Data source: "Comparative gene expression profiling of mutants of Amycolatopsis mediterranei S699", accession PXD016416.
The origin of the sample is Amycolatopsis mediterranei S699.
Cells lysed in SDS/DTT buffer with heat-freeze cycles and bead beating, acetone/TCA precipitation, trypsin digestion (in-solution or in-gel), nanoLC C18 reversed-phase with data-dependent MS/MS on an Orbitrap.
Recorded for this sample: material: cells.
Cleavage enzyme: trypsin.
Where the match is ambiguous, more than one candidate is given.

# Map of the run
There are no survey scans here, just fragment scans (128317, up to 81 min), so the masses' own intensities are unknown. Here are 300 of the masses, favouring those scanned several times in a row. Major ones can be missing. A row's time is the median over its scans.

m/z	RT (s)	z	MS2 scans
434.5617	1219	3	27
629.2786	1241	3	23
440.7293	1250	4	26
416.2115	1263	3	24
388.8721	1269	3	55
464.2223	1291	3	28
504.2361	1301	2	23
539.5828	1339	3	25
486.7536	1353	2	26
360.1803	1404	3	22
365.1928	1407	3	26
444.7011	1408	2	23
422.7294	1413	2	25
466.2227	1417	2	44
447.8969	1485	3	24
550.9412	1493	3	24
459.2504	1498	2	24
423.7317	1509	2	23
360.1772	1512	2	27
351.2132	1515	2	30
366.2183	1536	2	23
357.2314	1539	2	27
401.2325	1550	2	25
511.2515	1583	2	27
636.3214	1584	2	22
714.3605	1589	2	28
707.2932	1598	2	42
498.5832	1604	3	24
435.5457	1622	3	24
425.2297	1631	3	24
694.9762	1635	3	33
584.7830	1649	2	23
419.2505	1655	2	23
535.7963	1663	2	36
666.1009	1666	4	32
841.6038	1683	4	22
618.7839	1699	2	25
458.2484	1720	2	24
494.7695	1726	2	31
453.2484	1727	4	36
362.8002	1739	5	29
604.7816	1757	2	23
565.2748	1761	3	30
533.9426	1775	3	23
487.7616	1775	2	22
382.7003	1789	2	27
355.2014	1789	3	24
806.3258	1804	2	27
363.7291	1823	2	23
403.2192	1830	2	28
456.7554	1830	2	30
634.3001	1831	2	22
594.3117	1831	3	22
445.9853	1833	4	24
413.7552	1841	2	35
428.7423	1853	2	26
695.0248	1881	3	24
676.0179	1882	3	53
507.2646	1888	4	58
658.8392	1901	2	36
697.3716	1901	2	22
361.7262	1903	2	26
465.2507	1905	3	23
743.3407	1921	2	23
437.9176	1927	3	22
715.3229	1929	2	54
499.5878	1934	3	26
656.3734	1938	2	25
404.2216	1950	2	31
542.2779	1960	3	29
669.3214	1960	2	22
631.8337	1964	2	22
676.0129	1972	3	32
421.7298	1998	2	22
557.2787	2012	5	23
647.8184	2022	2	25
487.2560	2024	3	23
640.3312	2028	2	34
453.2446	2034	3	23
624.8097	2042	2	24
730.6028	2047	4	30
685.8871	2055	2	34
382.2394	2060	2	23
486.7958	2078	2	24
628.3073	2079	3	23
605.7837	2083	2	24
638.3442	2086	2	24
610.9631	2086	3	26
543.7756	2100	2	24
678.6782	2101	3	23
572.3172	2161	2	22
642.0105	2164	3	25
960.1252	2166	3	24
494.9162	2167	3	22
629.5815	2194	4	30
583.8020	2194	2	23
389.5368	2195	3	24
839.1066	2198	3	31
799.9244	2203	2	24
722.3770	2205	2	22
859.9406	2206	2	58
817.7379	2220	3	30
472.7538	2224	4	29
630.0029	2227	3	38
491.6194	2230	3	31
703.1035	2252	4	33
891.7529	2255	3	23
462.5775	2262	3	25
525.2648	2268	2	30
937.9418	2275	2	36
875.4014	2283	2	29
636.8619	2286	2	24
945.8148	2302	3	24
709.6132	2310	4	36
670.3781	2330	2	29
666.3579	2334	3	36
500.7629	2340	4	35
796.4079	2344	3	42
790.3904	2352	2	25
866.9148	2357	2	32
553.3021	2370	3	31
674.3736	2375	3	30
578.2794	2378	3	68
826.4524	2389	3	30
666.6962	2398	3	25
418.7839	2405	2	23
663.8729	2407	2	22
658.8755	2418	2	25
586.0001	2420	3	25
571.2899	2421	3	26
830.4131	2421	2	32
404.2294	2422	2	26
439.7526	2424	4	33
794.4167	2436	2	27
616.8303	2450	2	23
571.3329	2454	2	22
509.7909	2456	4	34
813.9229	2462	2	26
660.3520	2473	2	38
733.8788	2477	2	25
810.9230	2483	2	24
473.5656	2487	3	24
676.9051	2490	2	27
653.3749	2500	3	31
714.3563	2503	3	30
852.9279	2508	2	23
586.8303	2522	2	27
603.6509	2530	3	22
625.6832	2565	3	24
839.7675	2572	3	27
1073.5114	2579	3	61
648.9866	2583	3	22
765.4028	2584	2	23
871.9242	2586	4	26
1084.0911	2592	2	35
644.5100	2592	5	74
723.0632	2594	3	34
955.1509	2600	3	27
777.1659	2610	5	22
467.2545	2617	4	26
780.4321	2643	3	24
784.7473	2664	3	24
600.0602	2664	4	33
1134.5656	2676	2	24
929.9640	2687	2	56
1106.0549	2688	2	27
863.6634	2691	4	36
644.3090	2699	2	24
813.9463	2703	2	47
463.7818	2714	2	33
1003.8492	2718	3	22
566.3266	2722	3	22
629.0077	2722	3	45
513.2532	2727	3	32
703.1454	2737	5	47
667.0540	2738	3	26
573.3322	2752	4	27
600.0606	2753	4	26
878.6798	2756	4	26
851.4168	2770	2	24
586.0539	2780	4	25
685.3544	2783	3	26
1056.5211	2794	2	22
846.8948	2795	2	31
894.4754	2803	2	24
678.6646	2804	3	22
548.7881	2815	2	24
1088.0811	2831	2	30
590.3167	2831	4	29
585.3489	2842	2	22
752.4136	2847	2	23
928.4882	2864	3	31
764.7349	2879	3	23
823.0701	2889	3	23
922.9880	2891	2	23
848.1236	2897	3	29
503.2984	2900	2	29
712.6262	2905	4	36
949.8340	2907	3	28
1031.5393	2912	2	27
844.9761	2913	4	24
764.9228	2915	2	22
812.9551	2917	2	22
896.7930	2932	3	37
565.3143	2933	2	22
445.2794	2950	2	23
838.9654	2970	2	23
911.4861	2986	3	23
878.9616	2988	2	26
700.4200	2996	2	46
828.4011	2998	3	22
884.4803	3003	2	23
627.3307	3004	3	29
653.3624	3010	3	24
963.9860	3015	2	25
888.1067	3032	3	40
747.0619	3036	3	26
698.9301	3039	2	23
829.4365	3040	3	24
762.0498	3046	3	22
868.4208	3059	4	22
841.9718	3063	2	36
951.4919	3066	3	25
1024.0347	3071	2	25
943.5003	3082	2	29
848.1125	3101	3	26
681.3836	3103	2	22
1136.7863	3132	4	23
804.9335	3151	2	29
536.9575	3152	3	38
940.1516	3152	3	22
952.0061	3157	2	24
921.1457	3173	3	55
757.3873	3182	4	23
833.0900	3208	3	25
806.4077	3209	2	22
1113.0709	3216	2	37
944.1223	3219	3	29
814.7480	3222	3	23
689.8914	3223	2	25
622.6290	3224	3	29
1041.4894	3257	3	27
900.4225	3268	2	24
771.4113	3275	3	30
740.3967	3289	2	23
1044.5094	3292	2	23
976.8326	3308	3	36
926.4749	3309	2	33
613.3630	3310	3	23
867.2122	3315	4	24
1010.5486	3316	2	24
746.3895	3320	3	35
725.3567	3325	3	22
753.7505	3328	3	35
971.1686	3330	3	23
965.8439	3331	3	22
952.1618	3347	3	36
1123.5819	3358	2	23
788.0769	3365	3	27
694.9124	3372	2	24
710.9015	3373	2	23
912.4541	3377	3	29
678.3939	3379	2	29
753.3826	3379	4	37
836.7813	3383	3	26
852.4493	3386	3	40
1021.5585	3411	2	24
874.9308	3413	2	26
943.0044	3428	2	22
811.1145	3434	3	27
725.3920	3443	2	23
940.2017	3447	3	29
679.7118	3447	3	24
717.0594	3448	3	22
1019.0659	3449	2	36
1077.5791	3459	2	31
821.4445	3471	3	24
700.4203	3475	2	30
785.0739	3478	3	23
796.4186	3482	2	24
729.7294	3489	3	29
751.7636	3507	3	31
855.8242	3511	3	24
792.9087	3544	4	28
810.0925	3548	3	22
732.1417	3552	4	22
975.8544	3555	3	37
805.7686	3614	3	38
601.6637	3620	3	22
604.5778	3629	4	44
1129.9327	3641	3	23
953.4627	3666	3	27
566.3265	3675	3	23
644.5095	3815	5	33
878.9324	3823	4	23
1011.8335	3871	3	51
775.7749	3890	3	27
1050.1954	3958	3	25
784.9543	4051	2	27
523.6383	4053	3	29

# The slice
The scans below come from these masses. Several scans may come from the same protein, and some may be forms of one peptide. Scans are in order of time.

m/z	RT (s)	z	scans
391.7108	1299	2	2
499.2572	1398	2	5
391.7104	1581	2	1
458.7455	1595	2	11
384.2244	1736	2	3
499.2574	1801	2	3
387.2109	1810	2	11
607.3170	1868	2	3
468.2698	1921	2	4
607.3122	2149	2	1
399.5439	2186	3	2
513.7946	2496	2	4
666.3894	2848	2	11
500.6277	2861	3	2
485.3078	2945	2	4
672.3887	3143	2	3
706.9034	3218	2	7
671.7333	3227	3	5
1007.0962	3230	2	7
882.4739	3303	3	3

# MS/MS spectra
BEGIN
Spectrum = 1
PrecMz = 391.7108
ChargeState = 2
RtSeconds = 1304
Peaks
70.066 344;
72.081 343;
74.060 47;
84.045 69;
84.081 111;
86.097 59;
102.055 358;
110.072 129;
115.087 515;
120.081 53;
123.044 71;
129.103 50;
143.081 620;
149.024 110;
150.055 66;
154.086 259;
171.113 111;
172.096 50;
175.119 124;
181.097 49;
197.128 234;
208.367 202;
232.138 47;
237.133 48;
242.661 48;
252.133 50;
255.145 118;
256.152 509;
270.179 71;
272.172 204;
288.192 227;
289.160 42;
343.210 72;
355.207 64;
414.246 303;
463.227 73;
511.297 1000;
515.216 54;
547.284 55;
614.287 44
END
Interpreted peaks:
70.066 immonium P
84.045 immonium E-H2O
102.055 immonium E
115.087 a2
143.081 b2
175.119 y1
255.145 y2-NH3
256.152 y5++
272.172 y2
343.210 y3
414.246 y4
511.297 y5
Hits: {"AAEPAAPR": 0.99}
From: ATPase (RAM_43965, A0A9R0P6T5)

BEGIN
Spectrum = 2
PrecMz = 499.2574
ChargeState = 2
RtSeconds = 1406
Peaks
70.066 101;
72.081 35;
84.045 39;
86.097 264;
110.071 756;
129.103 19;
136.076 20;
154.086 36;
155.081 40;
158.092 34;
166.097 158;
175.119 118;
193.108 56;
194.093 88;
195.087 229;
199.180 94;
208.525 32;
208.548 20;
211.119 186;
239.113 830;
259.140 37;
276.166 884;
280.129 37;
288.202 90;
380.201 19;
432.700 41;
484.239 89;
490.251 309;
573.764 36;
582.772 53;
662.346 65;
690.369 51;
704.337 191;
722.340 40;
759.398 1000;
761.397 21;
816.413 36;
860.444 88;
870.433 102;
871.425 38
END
Interpreted peaks:
70.066 immonium P
86.097 immonium L/I
110.071 immonium H
158.092 y1-NH3
175.119 y1
211.119 a2
239.113 b2
259.140 y2-NH3
276.166 y2
380.201 y7++
484.239 int PSALD
490.251 prec-H2O++
662.346 y6
704.337 b7-H2O
722.340 b7
759.398 y7
860.444 y8
Hits: {"HTPSALDTR": 0.99}
From: ATPase (RAM_43965, A0A9R0P6T5)

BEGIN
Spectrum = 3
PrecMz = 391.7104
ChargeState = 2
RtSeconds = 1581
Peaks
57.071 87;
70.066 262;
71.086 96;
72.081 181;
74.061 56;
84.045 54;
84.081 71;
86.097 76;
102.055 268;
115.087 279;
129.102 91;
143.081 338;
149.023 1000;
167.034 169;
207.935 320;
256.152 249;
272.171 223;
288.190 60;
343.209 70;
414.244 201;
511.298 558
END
Same precursor as scan 1, but 5 min later. Shared peaks include scan 1's b2, y2, y3, y4, y5 and y5++.
Interpreted peaks:
70.066 immonium P
84.045 immonium E-H2O
102.055 immonium E
115.087 a2
143.081 b2
256.152 y5++
272.171 y2
343.209 y3
414.244 y4
511.298 y5
Hits: {"AAEPAAPR": 0.99}
From: ATPase (RAM_43965, A0A9R0P6T5)

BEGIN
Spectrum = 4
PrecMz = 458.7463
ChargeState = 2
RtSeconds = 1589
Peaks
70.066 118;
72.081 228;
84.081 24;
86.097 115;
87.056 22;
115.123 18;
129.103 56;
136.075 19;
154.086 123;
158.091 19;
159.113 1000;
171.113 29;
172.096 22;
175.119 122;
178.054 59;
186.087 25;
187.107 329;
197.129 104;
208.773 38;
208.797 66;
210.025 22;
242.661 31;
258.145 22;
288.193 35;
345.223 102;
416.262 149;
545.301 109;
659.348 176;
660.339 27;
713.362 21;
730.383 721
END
Interpreted peaks:
72.081 immonium V
86.097 immonium L/I
87.056 immonium N
158.091 y1-NH3
159.113 a2
171.113 int VA
175.119 y1
186.087 int AN
187.107 b2
258.145 b3
345.223 y3
416.262 y4
545.301 y5
659.348 y6
713.362 y7-NH3
730.383 y7
Hits: {"SVANEAGIR": 0.99}
From: ATPase (RAM_43965, A0A9R0P6T5)

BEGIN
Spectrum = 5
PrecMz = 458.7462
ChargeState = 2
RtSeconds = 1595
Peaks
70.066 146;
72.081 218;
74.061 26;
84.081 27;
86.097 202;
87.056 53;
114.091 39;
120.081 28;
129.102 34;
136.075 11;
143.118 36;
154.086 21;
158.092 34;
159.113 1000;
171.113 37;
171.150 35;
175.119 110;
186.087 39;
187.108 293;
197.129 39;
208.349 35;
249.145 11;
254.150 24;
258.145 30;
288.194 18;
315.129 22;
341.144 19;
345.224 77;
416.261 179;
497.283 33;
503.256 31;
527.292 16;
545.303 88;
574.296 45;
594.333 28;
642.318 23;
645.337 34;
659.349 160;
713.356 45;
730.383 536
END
Same precursor as scan 4 and at about the same time. The peaks in common include that scan's b2, b3, y1, y3, y4, y5, y6 and y7.
Interpreted peaks:
72.081 immonium V
86.097 immonium L/I
87.056 immonium N
143.118 int VA-CO
158.092 y1-NH3
159.113 a2
171.113 int VA
175.119 y1
186.087 int AN
187.108 b2
258.145 b3
315.129 int ANE
345.224 y3
416.261 y4
527.292 y5-H2O
545.303 y5
642.318 y6-NH3
659.349 y6
713.356 y7-NH3
730.383 y7
Hits: {"SVANEAGIR": 0.99}
From: ATPase (RAM_43965, A0A9R0P6T5)

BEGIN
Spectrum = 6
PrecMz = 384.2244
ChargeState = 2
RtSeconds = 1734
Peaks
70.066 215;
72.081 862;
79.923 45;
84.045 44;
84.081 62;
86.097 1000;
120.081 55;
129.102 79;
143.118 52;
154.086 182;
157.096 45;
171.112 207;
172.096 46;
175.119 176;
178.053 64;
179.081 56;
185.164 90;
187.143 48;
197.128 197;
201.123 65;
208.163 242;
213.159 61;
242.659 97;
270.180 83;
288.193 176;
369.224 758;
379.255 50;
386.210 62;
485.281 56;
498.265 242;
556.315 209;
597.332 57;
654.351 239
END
Interpreted peaks:
70.066 immonium P
72.081 immonium V
84.045 immonium E-H2O
86.097 immonium L/I
129.102 int GV-CO
143.118 a2
157.096 int GV
171.112 b2
175.119 y1
270.180 b3
369.224 y3
498.265 y4
597.332 y5
654.351 y6
Hits: {"LGVEPPR": 0.99}
From: ATPase (RAM_43965, A0A9R0P6T5)

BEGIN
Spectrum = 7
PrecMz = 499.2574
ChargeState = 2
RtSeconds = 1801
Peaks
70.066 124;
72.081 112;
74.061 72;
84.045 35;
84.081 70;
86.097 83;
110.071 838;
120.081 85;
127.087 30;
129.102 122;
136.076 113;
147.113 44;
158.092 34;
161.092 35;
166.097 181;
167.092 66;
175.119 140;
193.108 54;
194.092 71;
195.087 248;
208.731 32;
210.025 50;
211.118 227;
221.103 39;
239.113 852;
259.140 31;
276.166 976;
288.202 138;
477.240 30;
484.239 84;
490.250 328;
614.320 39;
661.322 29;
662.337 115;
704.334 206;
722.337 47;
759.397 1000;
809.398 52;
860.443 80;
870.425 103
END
The same precursor as scan 2, but 7 min later. The peaks in common include scan 2's b2, b7, y1, y2, y7 and y8.
Interpreted peaks:
70.066 immonium P
74.061 immonium T
86.097 immonium L/I
110.071 immonium H
158.092 y1-NH3
175.119 y1
211.118 a2
221.103 b2-H2O
239.113 b2
259.140 y2-NH3
276.166 y2
484.239 int PSALD
490.250 prec-H2O++
704.334 b7-H2O
722.337 b7
759.397 y7
860.443 y8
Hits: {"HTPSALDTR": 0.99}
From: ATPase (RAM_43965, A0A9R0P6T5)

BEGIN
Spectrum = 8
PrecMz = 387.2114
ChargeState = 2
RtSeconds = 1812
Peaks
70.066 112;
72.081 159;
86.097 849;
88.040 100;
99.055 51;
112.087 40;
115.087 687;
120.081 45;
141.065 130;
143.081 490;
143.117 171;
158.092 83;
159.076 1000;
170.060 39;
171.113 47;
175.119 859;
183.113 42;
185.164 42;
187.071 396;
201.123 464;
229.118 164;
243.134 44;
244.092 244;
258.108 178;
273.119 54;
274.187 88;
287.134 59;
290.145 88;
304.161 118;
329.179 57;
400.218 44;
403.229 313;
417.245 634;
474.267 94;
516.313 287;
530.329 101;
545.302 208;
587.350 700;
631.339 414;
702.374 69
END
Interpreted peaks:
86.097 immonium L/I
88.040 immonium D
112.087 immonium R-NH3
115.087 a2
143.081 b2
158.092 y1-NH3
159.076 int AD-CO
175.119 y1
187.071 int AD
201.123 int DL-CO
229.118 int DL
258.108 b3
273.119 y2-NH3
290.145 y2
403.229 y3
516.313 y4
631.339 y5
702.374 y6
Hits: {"AADLLDR": 0.95}
From: ATPase (RAM_43965, A0A9R0P6T5)

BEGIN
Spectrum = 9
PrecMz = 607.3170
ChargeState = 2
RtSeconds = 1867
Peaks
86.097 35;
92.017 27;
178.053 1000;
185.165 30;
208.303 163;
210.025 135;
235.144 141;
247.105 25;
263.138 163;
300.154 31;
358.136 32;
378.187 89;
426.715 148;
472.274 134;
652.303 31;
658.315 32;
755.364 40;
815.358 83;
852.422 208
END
Interpreted peaks:
235.144 a2
263.138 b2
378.187 y7++
426.715 y8++
658.315 y6
755.364 y7
852.422 y8
Hits: {"VYVPPPDAEAR": 0.90}
From: ATPase (RAM_43965, A0A9R0P6T5)

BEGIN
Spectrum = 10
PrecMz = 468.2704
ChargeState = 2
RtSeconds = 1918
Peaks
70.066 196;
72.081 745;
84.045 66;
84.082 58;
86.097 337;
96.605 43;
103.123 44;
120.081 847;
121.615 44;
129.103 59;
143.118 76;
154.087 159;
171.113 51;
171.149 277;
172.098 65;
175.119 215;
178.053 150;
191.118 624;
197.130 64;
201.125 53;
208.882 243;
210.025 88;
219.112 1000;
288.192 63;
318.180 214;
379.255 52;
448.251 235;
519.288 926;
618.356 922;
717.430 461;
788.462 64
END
Interpreted peaks:
72.081 immonium V
120.081 immonium F
143.118 int AV-CO
171.113 int AV
175.119 y1
191.118 a2
219.112 b2
318.180 b3
448.251 y4
519.288 y5
618.356 y6
717.430 y7
788.462 y8
Hits: {"FAVVATTAR": 0.99}
From: ATPase (RAM_43965, A0A9R0P6T5)

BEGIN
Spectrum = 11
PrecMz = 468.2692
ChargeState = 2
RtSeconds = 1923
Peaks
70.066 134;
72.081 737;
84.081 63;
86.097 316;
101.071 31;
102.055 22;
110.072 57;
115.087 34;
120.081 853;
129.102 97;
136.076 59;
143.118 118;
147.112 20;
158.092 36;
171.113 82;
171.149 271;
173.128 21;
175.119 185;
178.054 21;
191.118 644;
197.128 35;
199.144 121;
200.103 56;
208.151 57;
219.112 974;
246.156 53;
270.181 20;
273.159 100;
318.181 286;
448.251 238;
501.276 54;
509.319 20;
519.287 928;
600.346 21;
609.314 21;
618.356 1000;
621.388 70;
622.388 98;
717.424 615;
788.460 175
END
The same precursor as scan 10 and at about the same time. Shared peaks include scan 10's b2, b3, y1, y4, y5, y6, y7 and y8.
Interpreted peaks:
72.081 immonium V
120.081 immonium F
143.118 int AV-CO
158.092 y1-NH3
171.113 int AV
171.149 int VV-CO
175.119 y1
191.118 a2
199.144 int VV
219.112 b2
246.156 y2
270.181 int AVV
318.181 b3
448.251 y4
501.276 y5-H2O
519.287 y5
600.346 y6-H2O
618.356 y6
717.424 y7
788.460 y8
Hits: {"FAVVATTAR": 0.99}
From: ATPase (RAM_43965, A0A9R0P6T5)

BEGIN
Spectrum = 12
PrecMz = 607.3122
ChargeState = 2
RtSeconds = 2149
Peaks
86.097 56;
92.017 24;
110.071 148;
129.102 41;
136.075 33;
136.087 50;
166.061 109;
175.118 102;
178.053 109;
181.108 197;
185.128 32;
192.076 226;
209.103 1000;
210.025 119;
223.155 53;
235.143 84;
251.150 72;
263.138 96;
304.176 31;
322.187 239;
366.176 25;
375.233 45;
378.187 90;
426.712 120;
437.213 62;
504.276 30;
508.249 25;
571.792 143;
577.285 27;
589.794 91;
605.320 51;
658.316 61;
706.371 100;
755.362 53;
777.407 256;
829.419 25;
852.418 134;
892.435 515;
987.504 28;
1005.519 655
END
Same precursor as scan 9, but 5 min later. Shared peaks include that scan's b2, y6, y7, y7++, y8 and y8++.
Interpreted peaks:
136.075 immonium Y
175.118 y1
235.143 a2
263.138 b2
378.187 y7++
426.712 y8++
658.316 y6
755.362 y7
852.418 y8
Hits: {"VYVPPPDAEAR": 0.90}
From: ATPase (RAM_43965, A0A9R0P6T5)

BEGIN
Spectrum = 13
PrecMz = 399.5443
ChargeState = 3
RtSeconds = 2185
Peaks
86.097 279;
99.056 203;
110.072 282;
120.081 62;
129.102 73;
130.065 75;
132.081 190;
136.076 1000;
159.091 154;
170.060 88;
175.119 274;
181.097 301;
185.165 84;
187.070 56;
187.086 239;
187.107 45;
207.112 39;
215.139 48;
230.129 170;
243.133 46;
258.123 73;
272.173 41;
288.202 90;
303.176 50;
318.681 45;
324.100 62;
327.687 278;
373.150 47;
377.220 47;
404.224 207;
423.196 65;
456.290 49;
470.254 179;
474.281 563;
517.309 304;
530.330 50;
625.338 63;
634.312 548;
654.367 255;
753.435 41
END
Interpreted peaks:
86.097 immonium L/I
110.072 immonium H
159.091 immonium W
175.119 y1
230.129 a2
258.123 b2
303.176 y3
318.681 y6-H2O++
327.687 y6++
373.150 b3
377.220 y7++
404.224 y4
423.196 int DAVH
470.254 y9++
517.309 y5
654.367 y6
753.435 y7
Hits: {"AWDAVHLTGAR": 0.99}
From: ATPase (RAM_43965, A0A9R0P6T5)

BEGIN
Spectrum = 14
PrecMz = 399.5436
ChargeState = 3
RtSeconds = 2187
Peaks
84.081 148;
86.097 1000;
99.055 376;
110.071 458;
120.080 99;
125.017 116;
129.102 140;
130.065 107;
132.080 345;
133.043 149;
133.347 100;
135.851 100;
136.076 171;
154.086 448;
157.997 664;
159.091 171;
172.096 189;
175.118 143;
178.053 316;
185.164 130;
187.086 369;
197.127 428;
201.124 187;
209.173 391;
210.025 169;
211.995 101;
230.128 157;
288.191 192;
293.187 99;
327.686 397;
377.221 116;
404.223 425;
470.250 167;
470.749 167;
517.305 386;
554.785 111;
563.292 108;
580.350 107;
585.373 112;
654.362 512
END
The same precursor as scan 13 and at about the same time. The peaks in common include that scan's y1, y4, y5, y6, y6++, y7++ and y9++.
Interpreted peaks:
86.097 immonium L/I
110.071 immonium H
159.091 immonium W
175.118 y1
230.128 a2
327.686 y6++
377.221 y7++
404.223 y4
470.250 y9++
470.749 y9++ isotope
517.305 y5
554.785 y10-NH3++
563.292 y10++
654.362 y6
Hits: {"AWDAVHLTGAR": 0.99}
From: ATPase (RAM_43965, A0A9R0P6T5)

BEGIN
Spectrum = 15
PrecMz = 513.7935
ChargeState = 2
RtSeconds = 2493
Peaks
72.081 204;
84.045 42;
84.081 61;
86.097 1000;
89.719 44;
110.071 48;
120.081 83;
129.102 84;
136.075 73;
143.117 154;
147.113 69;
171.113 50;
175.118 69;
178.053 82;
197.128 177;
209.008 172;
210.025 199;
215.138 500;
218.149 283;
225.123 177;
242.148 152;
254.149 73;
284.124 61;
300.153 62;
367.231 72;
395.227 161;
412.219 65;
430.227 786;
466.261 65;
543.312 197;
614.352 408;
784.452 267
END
Interpreted peaks:
84.045 immonium E-H2O
84.081 immonium K-NH3
86.097 immonium L/I
129.102 y1-H2O
143.117 int LG-CO
147.113 y1
171.113 int LG
215.138 a2
218.149 y2
225.123 b2-H2O
242.148 int GLA
284.124 int PDA
300.153 b3
395.227 b4-H2O
412.219 y4-H2O
430.227 y4
466.261 b5-H2O
543.312 y5
614.352 y6
784.452 y8
Hits: {"ELGLALPDAK": 0.99}
From: ATPase (RAM_43965, A0A9R0P6T5)

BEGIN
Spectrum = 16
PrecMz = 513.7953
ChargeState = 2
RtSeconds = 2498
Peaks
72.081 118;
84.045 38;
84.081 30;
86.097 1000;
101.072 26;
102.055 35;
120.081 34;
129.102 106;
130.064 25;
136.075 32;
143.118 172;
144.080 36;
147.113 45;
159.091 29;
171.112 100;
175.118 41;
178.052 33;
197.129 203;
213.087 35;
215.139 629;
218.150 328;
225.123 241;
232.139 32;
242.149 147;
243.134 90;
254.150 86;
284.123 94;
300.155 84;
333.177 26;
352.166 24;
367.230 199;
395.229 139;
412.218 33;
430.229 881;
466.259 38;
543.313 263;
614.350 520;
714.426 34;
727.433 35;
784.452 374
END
Same precursor as scan 15 and at about the same time. Shared peaks include that scan's b3, y1, y2, y4, y5, y6 and y8.
Interpreted peaks:
84.045 immonium E-H2O
84.081 immonium K-NH3
86.097 immonium L/I
102.055 a1
129.102 y1-H2O
143.118 int LG-CO
147.113 y1
171.112 int LG
213.087 int PD
215.139 a2
218.150 y2
225.123 b2-H2O
242.149 int GLA
243.134 b2
284.123 int PDA
300.155 b3
333.177 y3
395.229 b4-H2O
412.218 y4-H2O
430.229 y4
543.313 y5
614.350 y6
727.433 y7
784.452 y8
Hits: {"ELGLALPDAK": 0.99}
From: ATPase (RAM_43965, A0A9R0P6T5)

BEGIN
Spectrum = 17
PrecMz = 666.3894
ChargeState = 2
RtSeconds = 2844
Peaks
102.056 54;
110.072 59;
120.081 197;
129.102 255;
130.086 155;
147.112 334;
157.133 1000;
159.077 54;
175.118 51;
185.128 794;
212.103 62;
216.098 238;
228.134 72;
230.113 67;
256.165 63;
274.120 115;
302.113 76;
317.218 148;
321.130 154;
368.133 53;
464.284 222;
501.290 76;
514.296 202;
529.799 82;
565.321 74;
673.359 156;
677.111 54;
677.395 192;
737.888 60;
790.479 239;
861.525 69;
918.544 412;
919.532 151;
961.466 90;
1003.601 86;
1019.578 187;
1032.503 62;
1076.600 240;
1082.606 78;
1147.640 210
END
Interpreted peaks:
120.081 immonium F
129.102 y1-H2O
130.086 y1-NH3
147.112 y1
157.133 a2
159.077 int GT
185.128 b2
212.103 int AGT-H2O
216.098 int GTG
228.134 int LN
230.113 int AGT
256.165 b3
317.218 y3
464.284 y4
501.290 y10-H2O++
529.799 y11-H2O++
565.321 y12-H2O++
677.395 y6
790.479 y7
861.525 y8
918.544 y9
1019.578 y10
1076.600 y11
1147.640 y12
Hits: {"ALAGTGALNVFAVK": 0.99}
From: ATPase (RAM_43965, A0A9R0P6T5)

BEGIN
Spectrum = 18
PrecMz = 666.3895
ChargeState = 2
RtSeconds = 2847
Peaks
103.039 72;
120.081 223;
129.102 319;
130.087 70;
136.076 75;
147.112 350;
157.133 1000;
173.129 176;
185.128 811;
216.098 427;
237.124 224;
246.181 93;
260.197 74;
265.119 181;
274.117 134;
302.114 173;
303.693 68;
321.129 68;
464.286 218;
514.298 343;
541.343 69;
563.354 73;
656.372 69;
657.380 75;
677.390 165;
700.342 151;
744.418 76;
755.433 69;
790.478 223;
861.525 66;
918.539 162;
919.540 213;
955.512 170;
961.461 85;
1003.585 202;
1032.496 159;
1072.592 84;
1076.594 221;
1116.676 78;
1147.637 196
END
The same precursor as scan 17 and at about the same time. The peaks in common include that scan's b2, y1, y4, y6, y7, y8, y9 and y12.
Interpreted peaks:
120.081 immonium F
129.102 y1-H2O
130.087 y1-NH3
147.112 y1
157.133 a2
185.128 b2
216.098 int GTG
246.181 y2
464.286 y4
563.354 y5
657.380 prec-H2O++
677.390 y6
790.478 y7
861.525 y8
918.539 y9
1147.637 y12
Hits: {"ALAGTGALNVFAVK": 0.99}
From: ATPase (RAM_43965, A0A9R0P6T5)

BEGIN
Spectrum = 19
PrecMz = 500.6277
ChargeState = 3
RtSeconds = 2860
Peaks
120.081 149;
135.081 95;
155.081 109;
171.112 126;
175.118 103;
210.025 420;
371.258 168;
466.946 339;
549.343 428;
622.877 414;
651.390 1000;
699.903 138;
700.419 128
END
Interpreted peaks:
120.081 immonium F
155.081 int PG
171.112 a2
175.118 y1
371.258 y6++
466.946 y13+++
549.343 y10++
622.877 y11++
651.390 y12++
Hits: {"TPGFVAADLIALRR": 0.90}
From: ATPase (RAM_43965, A0A9R0P6T5)

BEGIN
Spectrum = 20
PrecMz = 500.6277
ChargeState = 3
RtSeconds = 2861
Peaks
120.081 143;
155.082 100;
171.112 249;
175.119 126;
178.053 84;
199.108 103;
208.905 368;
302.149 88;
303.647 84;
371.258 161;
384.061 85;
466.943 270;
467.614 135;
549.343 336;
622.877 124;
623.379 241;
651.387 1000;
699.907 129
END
The same precursor as scan 19 and at about the same time. The peaks in common include that scan's y1, y6++, y10++, y11++, y12++ and y13+++.
Interpreted peaks:
120.081 immonium F
155.082 int PG
171.112 a2
175.119 y1
199.108 b2
302.149 int PGF
371.258 y6++
466.943 y13+++
549.343 y10++
622.877 y11++
651.387 y12++
699.907 y13++
Hits: {"TPGFVAADLIALRR": 0.90}
From: ATPase (RAM_43965, A0A9R0P6T5)

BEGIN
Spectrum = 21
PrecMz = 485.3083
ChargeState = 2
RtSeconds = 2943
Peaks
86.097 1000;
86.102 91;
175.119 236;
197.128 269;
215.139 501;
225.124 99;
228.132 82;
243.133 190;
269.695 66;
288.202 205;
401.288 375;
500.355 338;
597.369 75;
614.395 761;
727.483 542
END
Interpreted peaks:
86.097 immonium L/I
175.119 y1
215.139 a2
225.124 b2-H2O
228.132 int LN
243.133 b2
288.202 y2
401.288 y3
500.355 y4
597.369 y5-NH3
614.395 y5
727.483 y6
Hits: {"ELLNVLLR": 0.99}
From: ATPase (RAM_43965, A0A9R0P6T5)

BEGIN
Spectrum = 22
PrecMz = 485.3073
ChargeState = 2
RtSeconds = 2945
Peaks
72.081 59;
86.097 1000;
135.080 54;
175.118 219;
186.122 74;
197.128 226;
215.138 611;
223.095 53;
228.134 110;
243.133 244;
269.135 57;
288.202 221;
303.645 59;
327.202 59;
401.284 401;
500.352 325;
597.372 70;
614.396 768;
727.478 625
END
The same precursor as scan 21 and at about the same time. Shared peaks include that scan's b2, y1, y2, y3, y4, y5 and y6.
Interpreted peaks:
72.081 immonium V
86.097 immonium L/I
175.118 y1
215.138 a2
228.134 int LN
243.133 b2
288.202 y2
327.202 int LNV
401.284 y3
500.352 y4
597.372 y5-NH3
614.396 y5
727.478 y6
Hits: {"ELLNVLLR": 0.99}
From: ATPase (RAM_43965, A0A9R0P6T5)

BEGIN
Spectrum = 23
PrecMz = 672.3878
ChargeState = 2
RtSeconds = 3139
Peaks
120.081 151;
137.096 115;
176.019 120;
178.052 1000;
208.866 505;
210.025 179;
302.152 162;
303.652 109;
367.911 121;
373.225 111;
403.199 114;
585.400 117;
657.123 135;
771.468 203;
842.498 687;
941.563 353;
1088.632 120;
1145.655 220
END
Interpreted peaks:
120.081 immonium F
585.400 y5
771.468 y7
842.498 y8
941.563 y9
1088.632 y10
1145.655 y11
Hits: {"TPGFVAADLIALR": 0.99}
From: ATPase (RAM_43965, A0A9R0P6T5)

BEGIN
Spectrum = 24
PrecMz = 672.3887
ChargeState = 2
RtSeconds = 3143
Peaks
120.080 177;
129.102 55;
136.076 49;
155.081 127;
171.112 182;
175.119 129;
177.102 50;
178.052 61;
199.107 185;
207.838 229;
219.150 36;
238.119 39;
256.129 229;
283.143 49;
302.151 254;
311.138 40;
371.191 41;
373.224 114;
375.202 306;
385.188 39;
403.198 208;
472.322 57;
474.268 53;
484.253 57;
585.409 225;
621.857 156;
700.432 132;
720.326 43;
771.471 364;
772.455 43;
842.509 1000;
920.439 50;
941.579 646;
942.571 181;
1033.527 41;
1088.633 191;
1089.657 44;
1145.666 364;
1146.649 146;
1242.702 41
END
The same precursor as scan 23 and at about the same time. Shared peaks include scan 23's y5, y7, y8, y9, y10 and y11.
Interpreted peaks:
120.080 immonium F
155.081 int PG
171.112 a2
175.119 y1
199.107 b2
238.119 b3-H2O
256.129 b3
302.151 int PGF
371.191 int AADL
375.202 a4
385.188 b4-H2O
403.198 b4
472.322 y4
484.253 b5-H2O
585.409 y5
621.857 y12++
700.432 y6
771.471 y7
842.509 y8
941.579 y9
1088.633 y10
1145.666 y11
1242.702 y12
Hits: {"TPGFVAADLIALR": 0.99}
From: ATPase (RAM_43965, A0A9R0P6T5)

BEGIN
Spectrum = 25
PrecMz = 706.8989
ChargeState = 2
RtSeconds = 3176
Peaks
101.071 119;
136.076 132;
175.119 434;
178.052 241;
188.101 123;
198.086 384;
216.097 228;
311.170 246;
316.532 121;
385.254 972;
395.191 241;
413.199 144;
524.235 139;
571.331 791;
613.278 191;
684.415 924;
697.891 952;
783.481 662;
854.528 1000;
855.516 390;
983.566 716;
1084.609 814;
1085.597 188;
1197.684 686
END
Interpreted peaks:
101.071 a1
175.119 y1
188.101 a2
198.086 b2-H2O
216.097 b2
311.170 b3-H2O
385.254 y3
413.199 b4-NH3
571.331 y4
613.278 b6-NH3
684.415 y5
697.891 prec-H2O++
783.481 y6
854.528 y7
983.566 y8
1084.609 y9
1197.684 y10
Hits: {"QSLTEAVLWPLR": 0.99}
From: ATPase (RAM_43965, A0A9R0P6T5)

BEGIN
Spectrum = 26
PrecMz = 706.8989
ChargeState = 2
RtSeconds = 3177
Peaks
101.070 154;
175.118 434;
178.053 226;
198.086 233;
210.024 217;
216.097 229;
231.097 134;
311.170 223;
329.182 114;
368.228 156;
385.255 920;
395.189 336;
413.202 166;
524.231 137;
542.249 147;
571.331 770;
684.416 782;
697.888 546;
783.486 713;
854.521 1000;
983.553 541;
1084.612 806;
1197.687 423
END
The same precursor as scan 25 and at about the same time. Recurring here: that scan's y3, y4, y5, y6, y7, y8, y9 and y10.
Interpreted peaks:
101.070 a1
175.118 y1
198.086 b2-H2O
216.097 b2
231.097 int TE
311.170 b3-H2O
329.182 b3
368.228 y3-NH3
385.255 y3
413.202 b4-NH3
542.249 b5-NH3
571.331 y4
684.416 y5
697.888 prec-H2O++
783.486 y6
854.521 y7
983.553 y8
1084.612 y9
1197.687 y10
Hits: {"QSLTEAVLWPLR": 0.99}
From: ATPase (RAM_43965, A0A9R0P6T5)

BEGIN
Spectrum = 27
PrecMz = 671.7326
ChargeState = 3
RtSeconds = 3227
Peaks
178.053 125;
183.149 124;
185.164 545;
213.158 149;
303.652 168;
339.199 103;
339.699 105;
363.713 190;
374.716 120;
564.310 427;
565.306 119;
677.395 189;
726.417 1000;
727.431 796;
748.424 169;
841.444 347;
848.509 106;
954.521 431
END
Interpreted peaks:
185.164 a2
213.158 b2
363.713 y7++
564.310 int PLAAPN
726.417 y7
841.444 y8
954.521 y9
Hits: {"VIPLAAPNLAVLDPNVAVAR": 0.60}
From: ATPase (RAM_43965, A0A9R0P6T5), if the peptide is right

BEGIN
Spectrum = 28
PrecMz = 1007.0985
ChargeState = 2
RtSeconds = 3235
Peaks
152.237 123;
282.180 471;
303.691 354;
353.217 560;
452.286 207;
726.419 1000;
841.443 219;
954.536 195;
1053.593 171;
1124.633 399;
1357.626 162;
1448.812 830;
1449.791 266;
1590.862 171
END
Interpreted peaks:
282.180 int PLA
353.217 int PLAA
726.419 y7
841.443 y8
954.536 y9
1053.593 y10
1124.633 y11
1448.812 y14
Hits: {"VIPLAAPNLAVLDPNVAVAR": 0.90}
From: ATPase (RAM_43965, A0A9R0P6T5)

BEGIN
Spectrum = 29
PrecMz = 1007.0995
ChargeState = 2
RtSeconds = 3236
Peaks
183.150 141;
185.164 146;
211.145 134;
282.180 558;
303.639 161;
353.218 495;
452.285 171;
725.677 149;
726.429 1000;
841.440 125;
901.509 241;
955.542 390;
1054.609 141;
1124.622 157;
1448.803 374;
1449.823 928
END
Same precursor as scan 28 and at about the same time. Recurring here: scan 28's y7, y8, y11 and y14.
Interpreted peaks:
185.164 a2
282.180 int PLA
353.218 int PLAA
726.429 y7
841.440 y8
1124.622 y11
1448.803 y14
Hits: {"VIPLAAPNLAVLDPNVAVAR": 0.60}
From: ATPase (RAM_43965, A0A9R0P6T5), if the peptide is right

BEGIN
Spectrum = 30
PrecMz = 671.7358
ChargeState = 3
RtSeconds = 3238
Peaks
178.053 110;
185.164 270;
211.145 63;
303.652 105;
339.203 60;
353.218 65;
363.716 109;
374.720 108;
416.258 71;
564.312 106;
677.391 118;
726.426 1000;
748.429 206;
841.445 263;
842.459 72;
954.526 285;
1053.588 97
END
The same neutral mass as scan 28, at another charge and at about the same time. Recurring here: scan 28's y7, y8, y9 and y10.
Interpreted peaks:
185.164 a2
211.145 int IP
353.218 int PLAA
363.716 y7++
416.258 y4
564.312 int PLAAPN
726.426 y7
841.445 y8
954.526 y9
1053.588 y10
Hits: {"VIPLAAPNLAVLDPNVAVAR": 0.90}
From: ATPase (RAM_43965, A0A9R0P6T5)

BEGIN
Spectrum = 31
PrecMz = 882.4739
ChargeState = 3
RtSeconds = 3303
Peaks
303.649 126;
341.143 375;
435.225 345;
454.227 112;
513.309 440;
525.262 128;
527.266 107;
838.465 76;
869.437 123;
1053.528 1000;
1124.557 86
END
Interpreted peaks:
341.143 int PQD
435.225 y9++
454.227 int LPQD
513.309 y5
525.262 int PQDLA
527.266 y11++
869.437 y9
1053.528 y11
1124.557 y12
Hits: {"VLTVGDAVSLLPQDLAPSPGSDPAGLR": 0.60}
From: ATPase (RAM_43965, A0A9R0P6T5), if the peptide is right

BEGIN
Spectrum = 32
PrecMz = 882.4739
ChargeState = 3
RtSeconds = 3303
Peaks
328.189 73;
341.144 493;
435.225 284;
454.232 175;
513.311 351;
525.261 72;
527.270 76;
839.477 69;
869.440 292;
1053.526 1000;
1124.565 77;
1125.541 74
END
Interpreted peaks:
341.144 int PQD
435.225 y9++
513.311 y5
525.261 int PQDLA
527.270 y11++
869.440 y9
1053.526 y11
1124.565 y12
Hits: {"VLTVGDAVSLLPQDLAPSPGSDPAGLR": 0.60}
From: ATPase (RAM_43965, A0A9R0P6T5), if the peptide is right

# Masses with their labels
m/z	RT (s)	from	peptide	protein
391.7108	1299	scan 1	AAEPAAPR	ATPase (A0A9R0P6T5)
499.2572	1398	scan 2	HTPSALDTR	ATPase (A0A9R0P6T5)
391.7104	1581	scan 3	AAEPAAPR	ATPase (A0A9R0P6T5)
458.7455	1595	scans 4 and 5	SVANEAGIR	ATPase (A0A9R0P6T5)
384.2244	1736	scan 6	LGVEPPR	ATPase (A0A9R0P6T5)
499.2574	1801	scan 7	HTPSALDTR	ATPase (A0A9R0P6T5)
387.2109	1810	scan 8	AADLLDR	ATPase (A0A9R0P6T5)
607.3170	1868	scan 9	VYVPPPDAEAR	ATPase (A0A9R0P6T5)
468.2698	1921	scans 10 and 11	FAVVATTAR	ATPase (A0A9R0P6T5)
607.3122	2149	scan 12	VYVPPPDAEAR	ATPase (A0A9R0P6T5)
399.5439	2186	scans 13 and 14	AWDAVHLTGAR	ATPase (A0A9R0P6T5)
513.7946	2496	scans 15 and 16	ELGLALPDAK	ATPase (A0A9R0P6T5)
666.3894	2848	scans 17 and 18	ALAGTGALNVFAVK	ATPase (A0A9R0P6T5)
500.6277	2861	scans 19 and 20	TPGFVAADLIALRR	ATPase (A0A9R0P6T5)
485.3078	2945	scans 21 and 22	ELLNVLLR	ATPase (A0A9R0P6T5)
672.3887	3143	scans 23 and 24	TPGFVAADLIALR	ATPase (A0A9R0P6T5)
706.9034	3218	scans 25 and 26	QSLTEAVLWPLR	ATPase (A0A9R0P6T5)
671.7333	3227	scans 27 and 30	VIPLAAPNLAVLDPNVAVAR	ATPase (A0A9R0P6T5)
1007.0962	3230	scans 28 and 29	VIPLAAPNLAVLDPNVAVAR	ATPase (A0A9R0P6T5)
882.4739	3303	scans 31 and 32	VLTVGDAVSLLPQDLAPSPGSDPAGLR (uncertain)	ATPase (A0A9R0P6T5), if the peptide is right

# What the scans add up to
- Scans 1, 2, 3, 4, 5, 6, 7, 8, 9, 10, 11, 12, 13, 14, 15, 16, 17, 18, 19, 20, 21, 22, 23, 24, 25, 26, 28 and 30: 15 peptides of ATPase (RAM_43965, A0A9R0P6T5). These scans cover residues 12-20, 38-48, 194-201, 292-320, 368-376, 386-402, 406-413, 430-443, 502-513, 521-527, 545-558 and 656-666 of its 755 residues. Scans 27, 29, 31 and 32 may belong here too.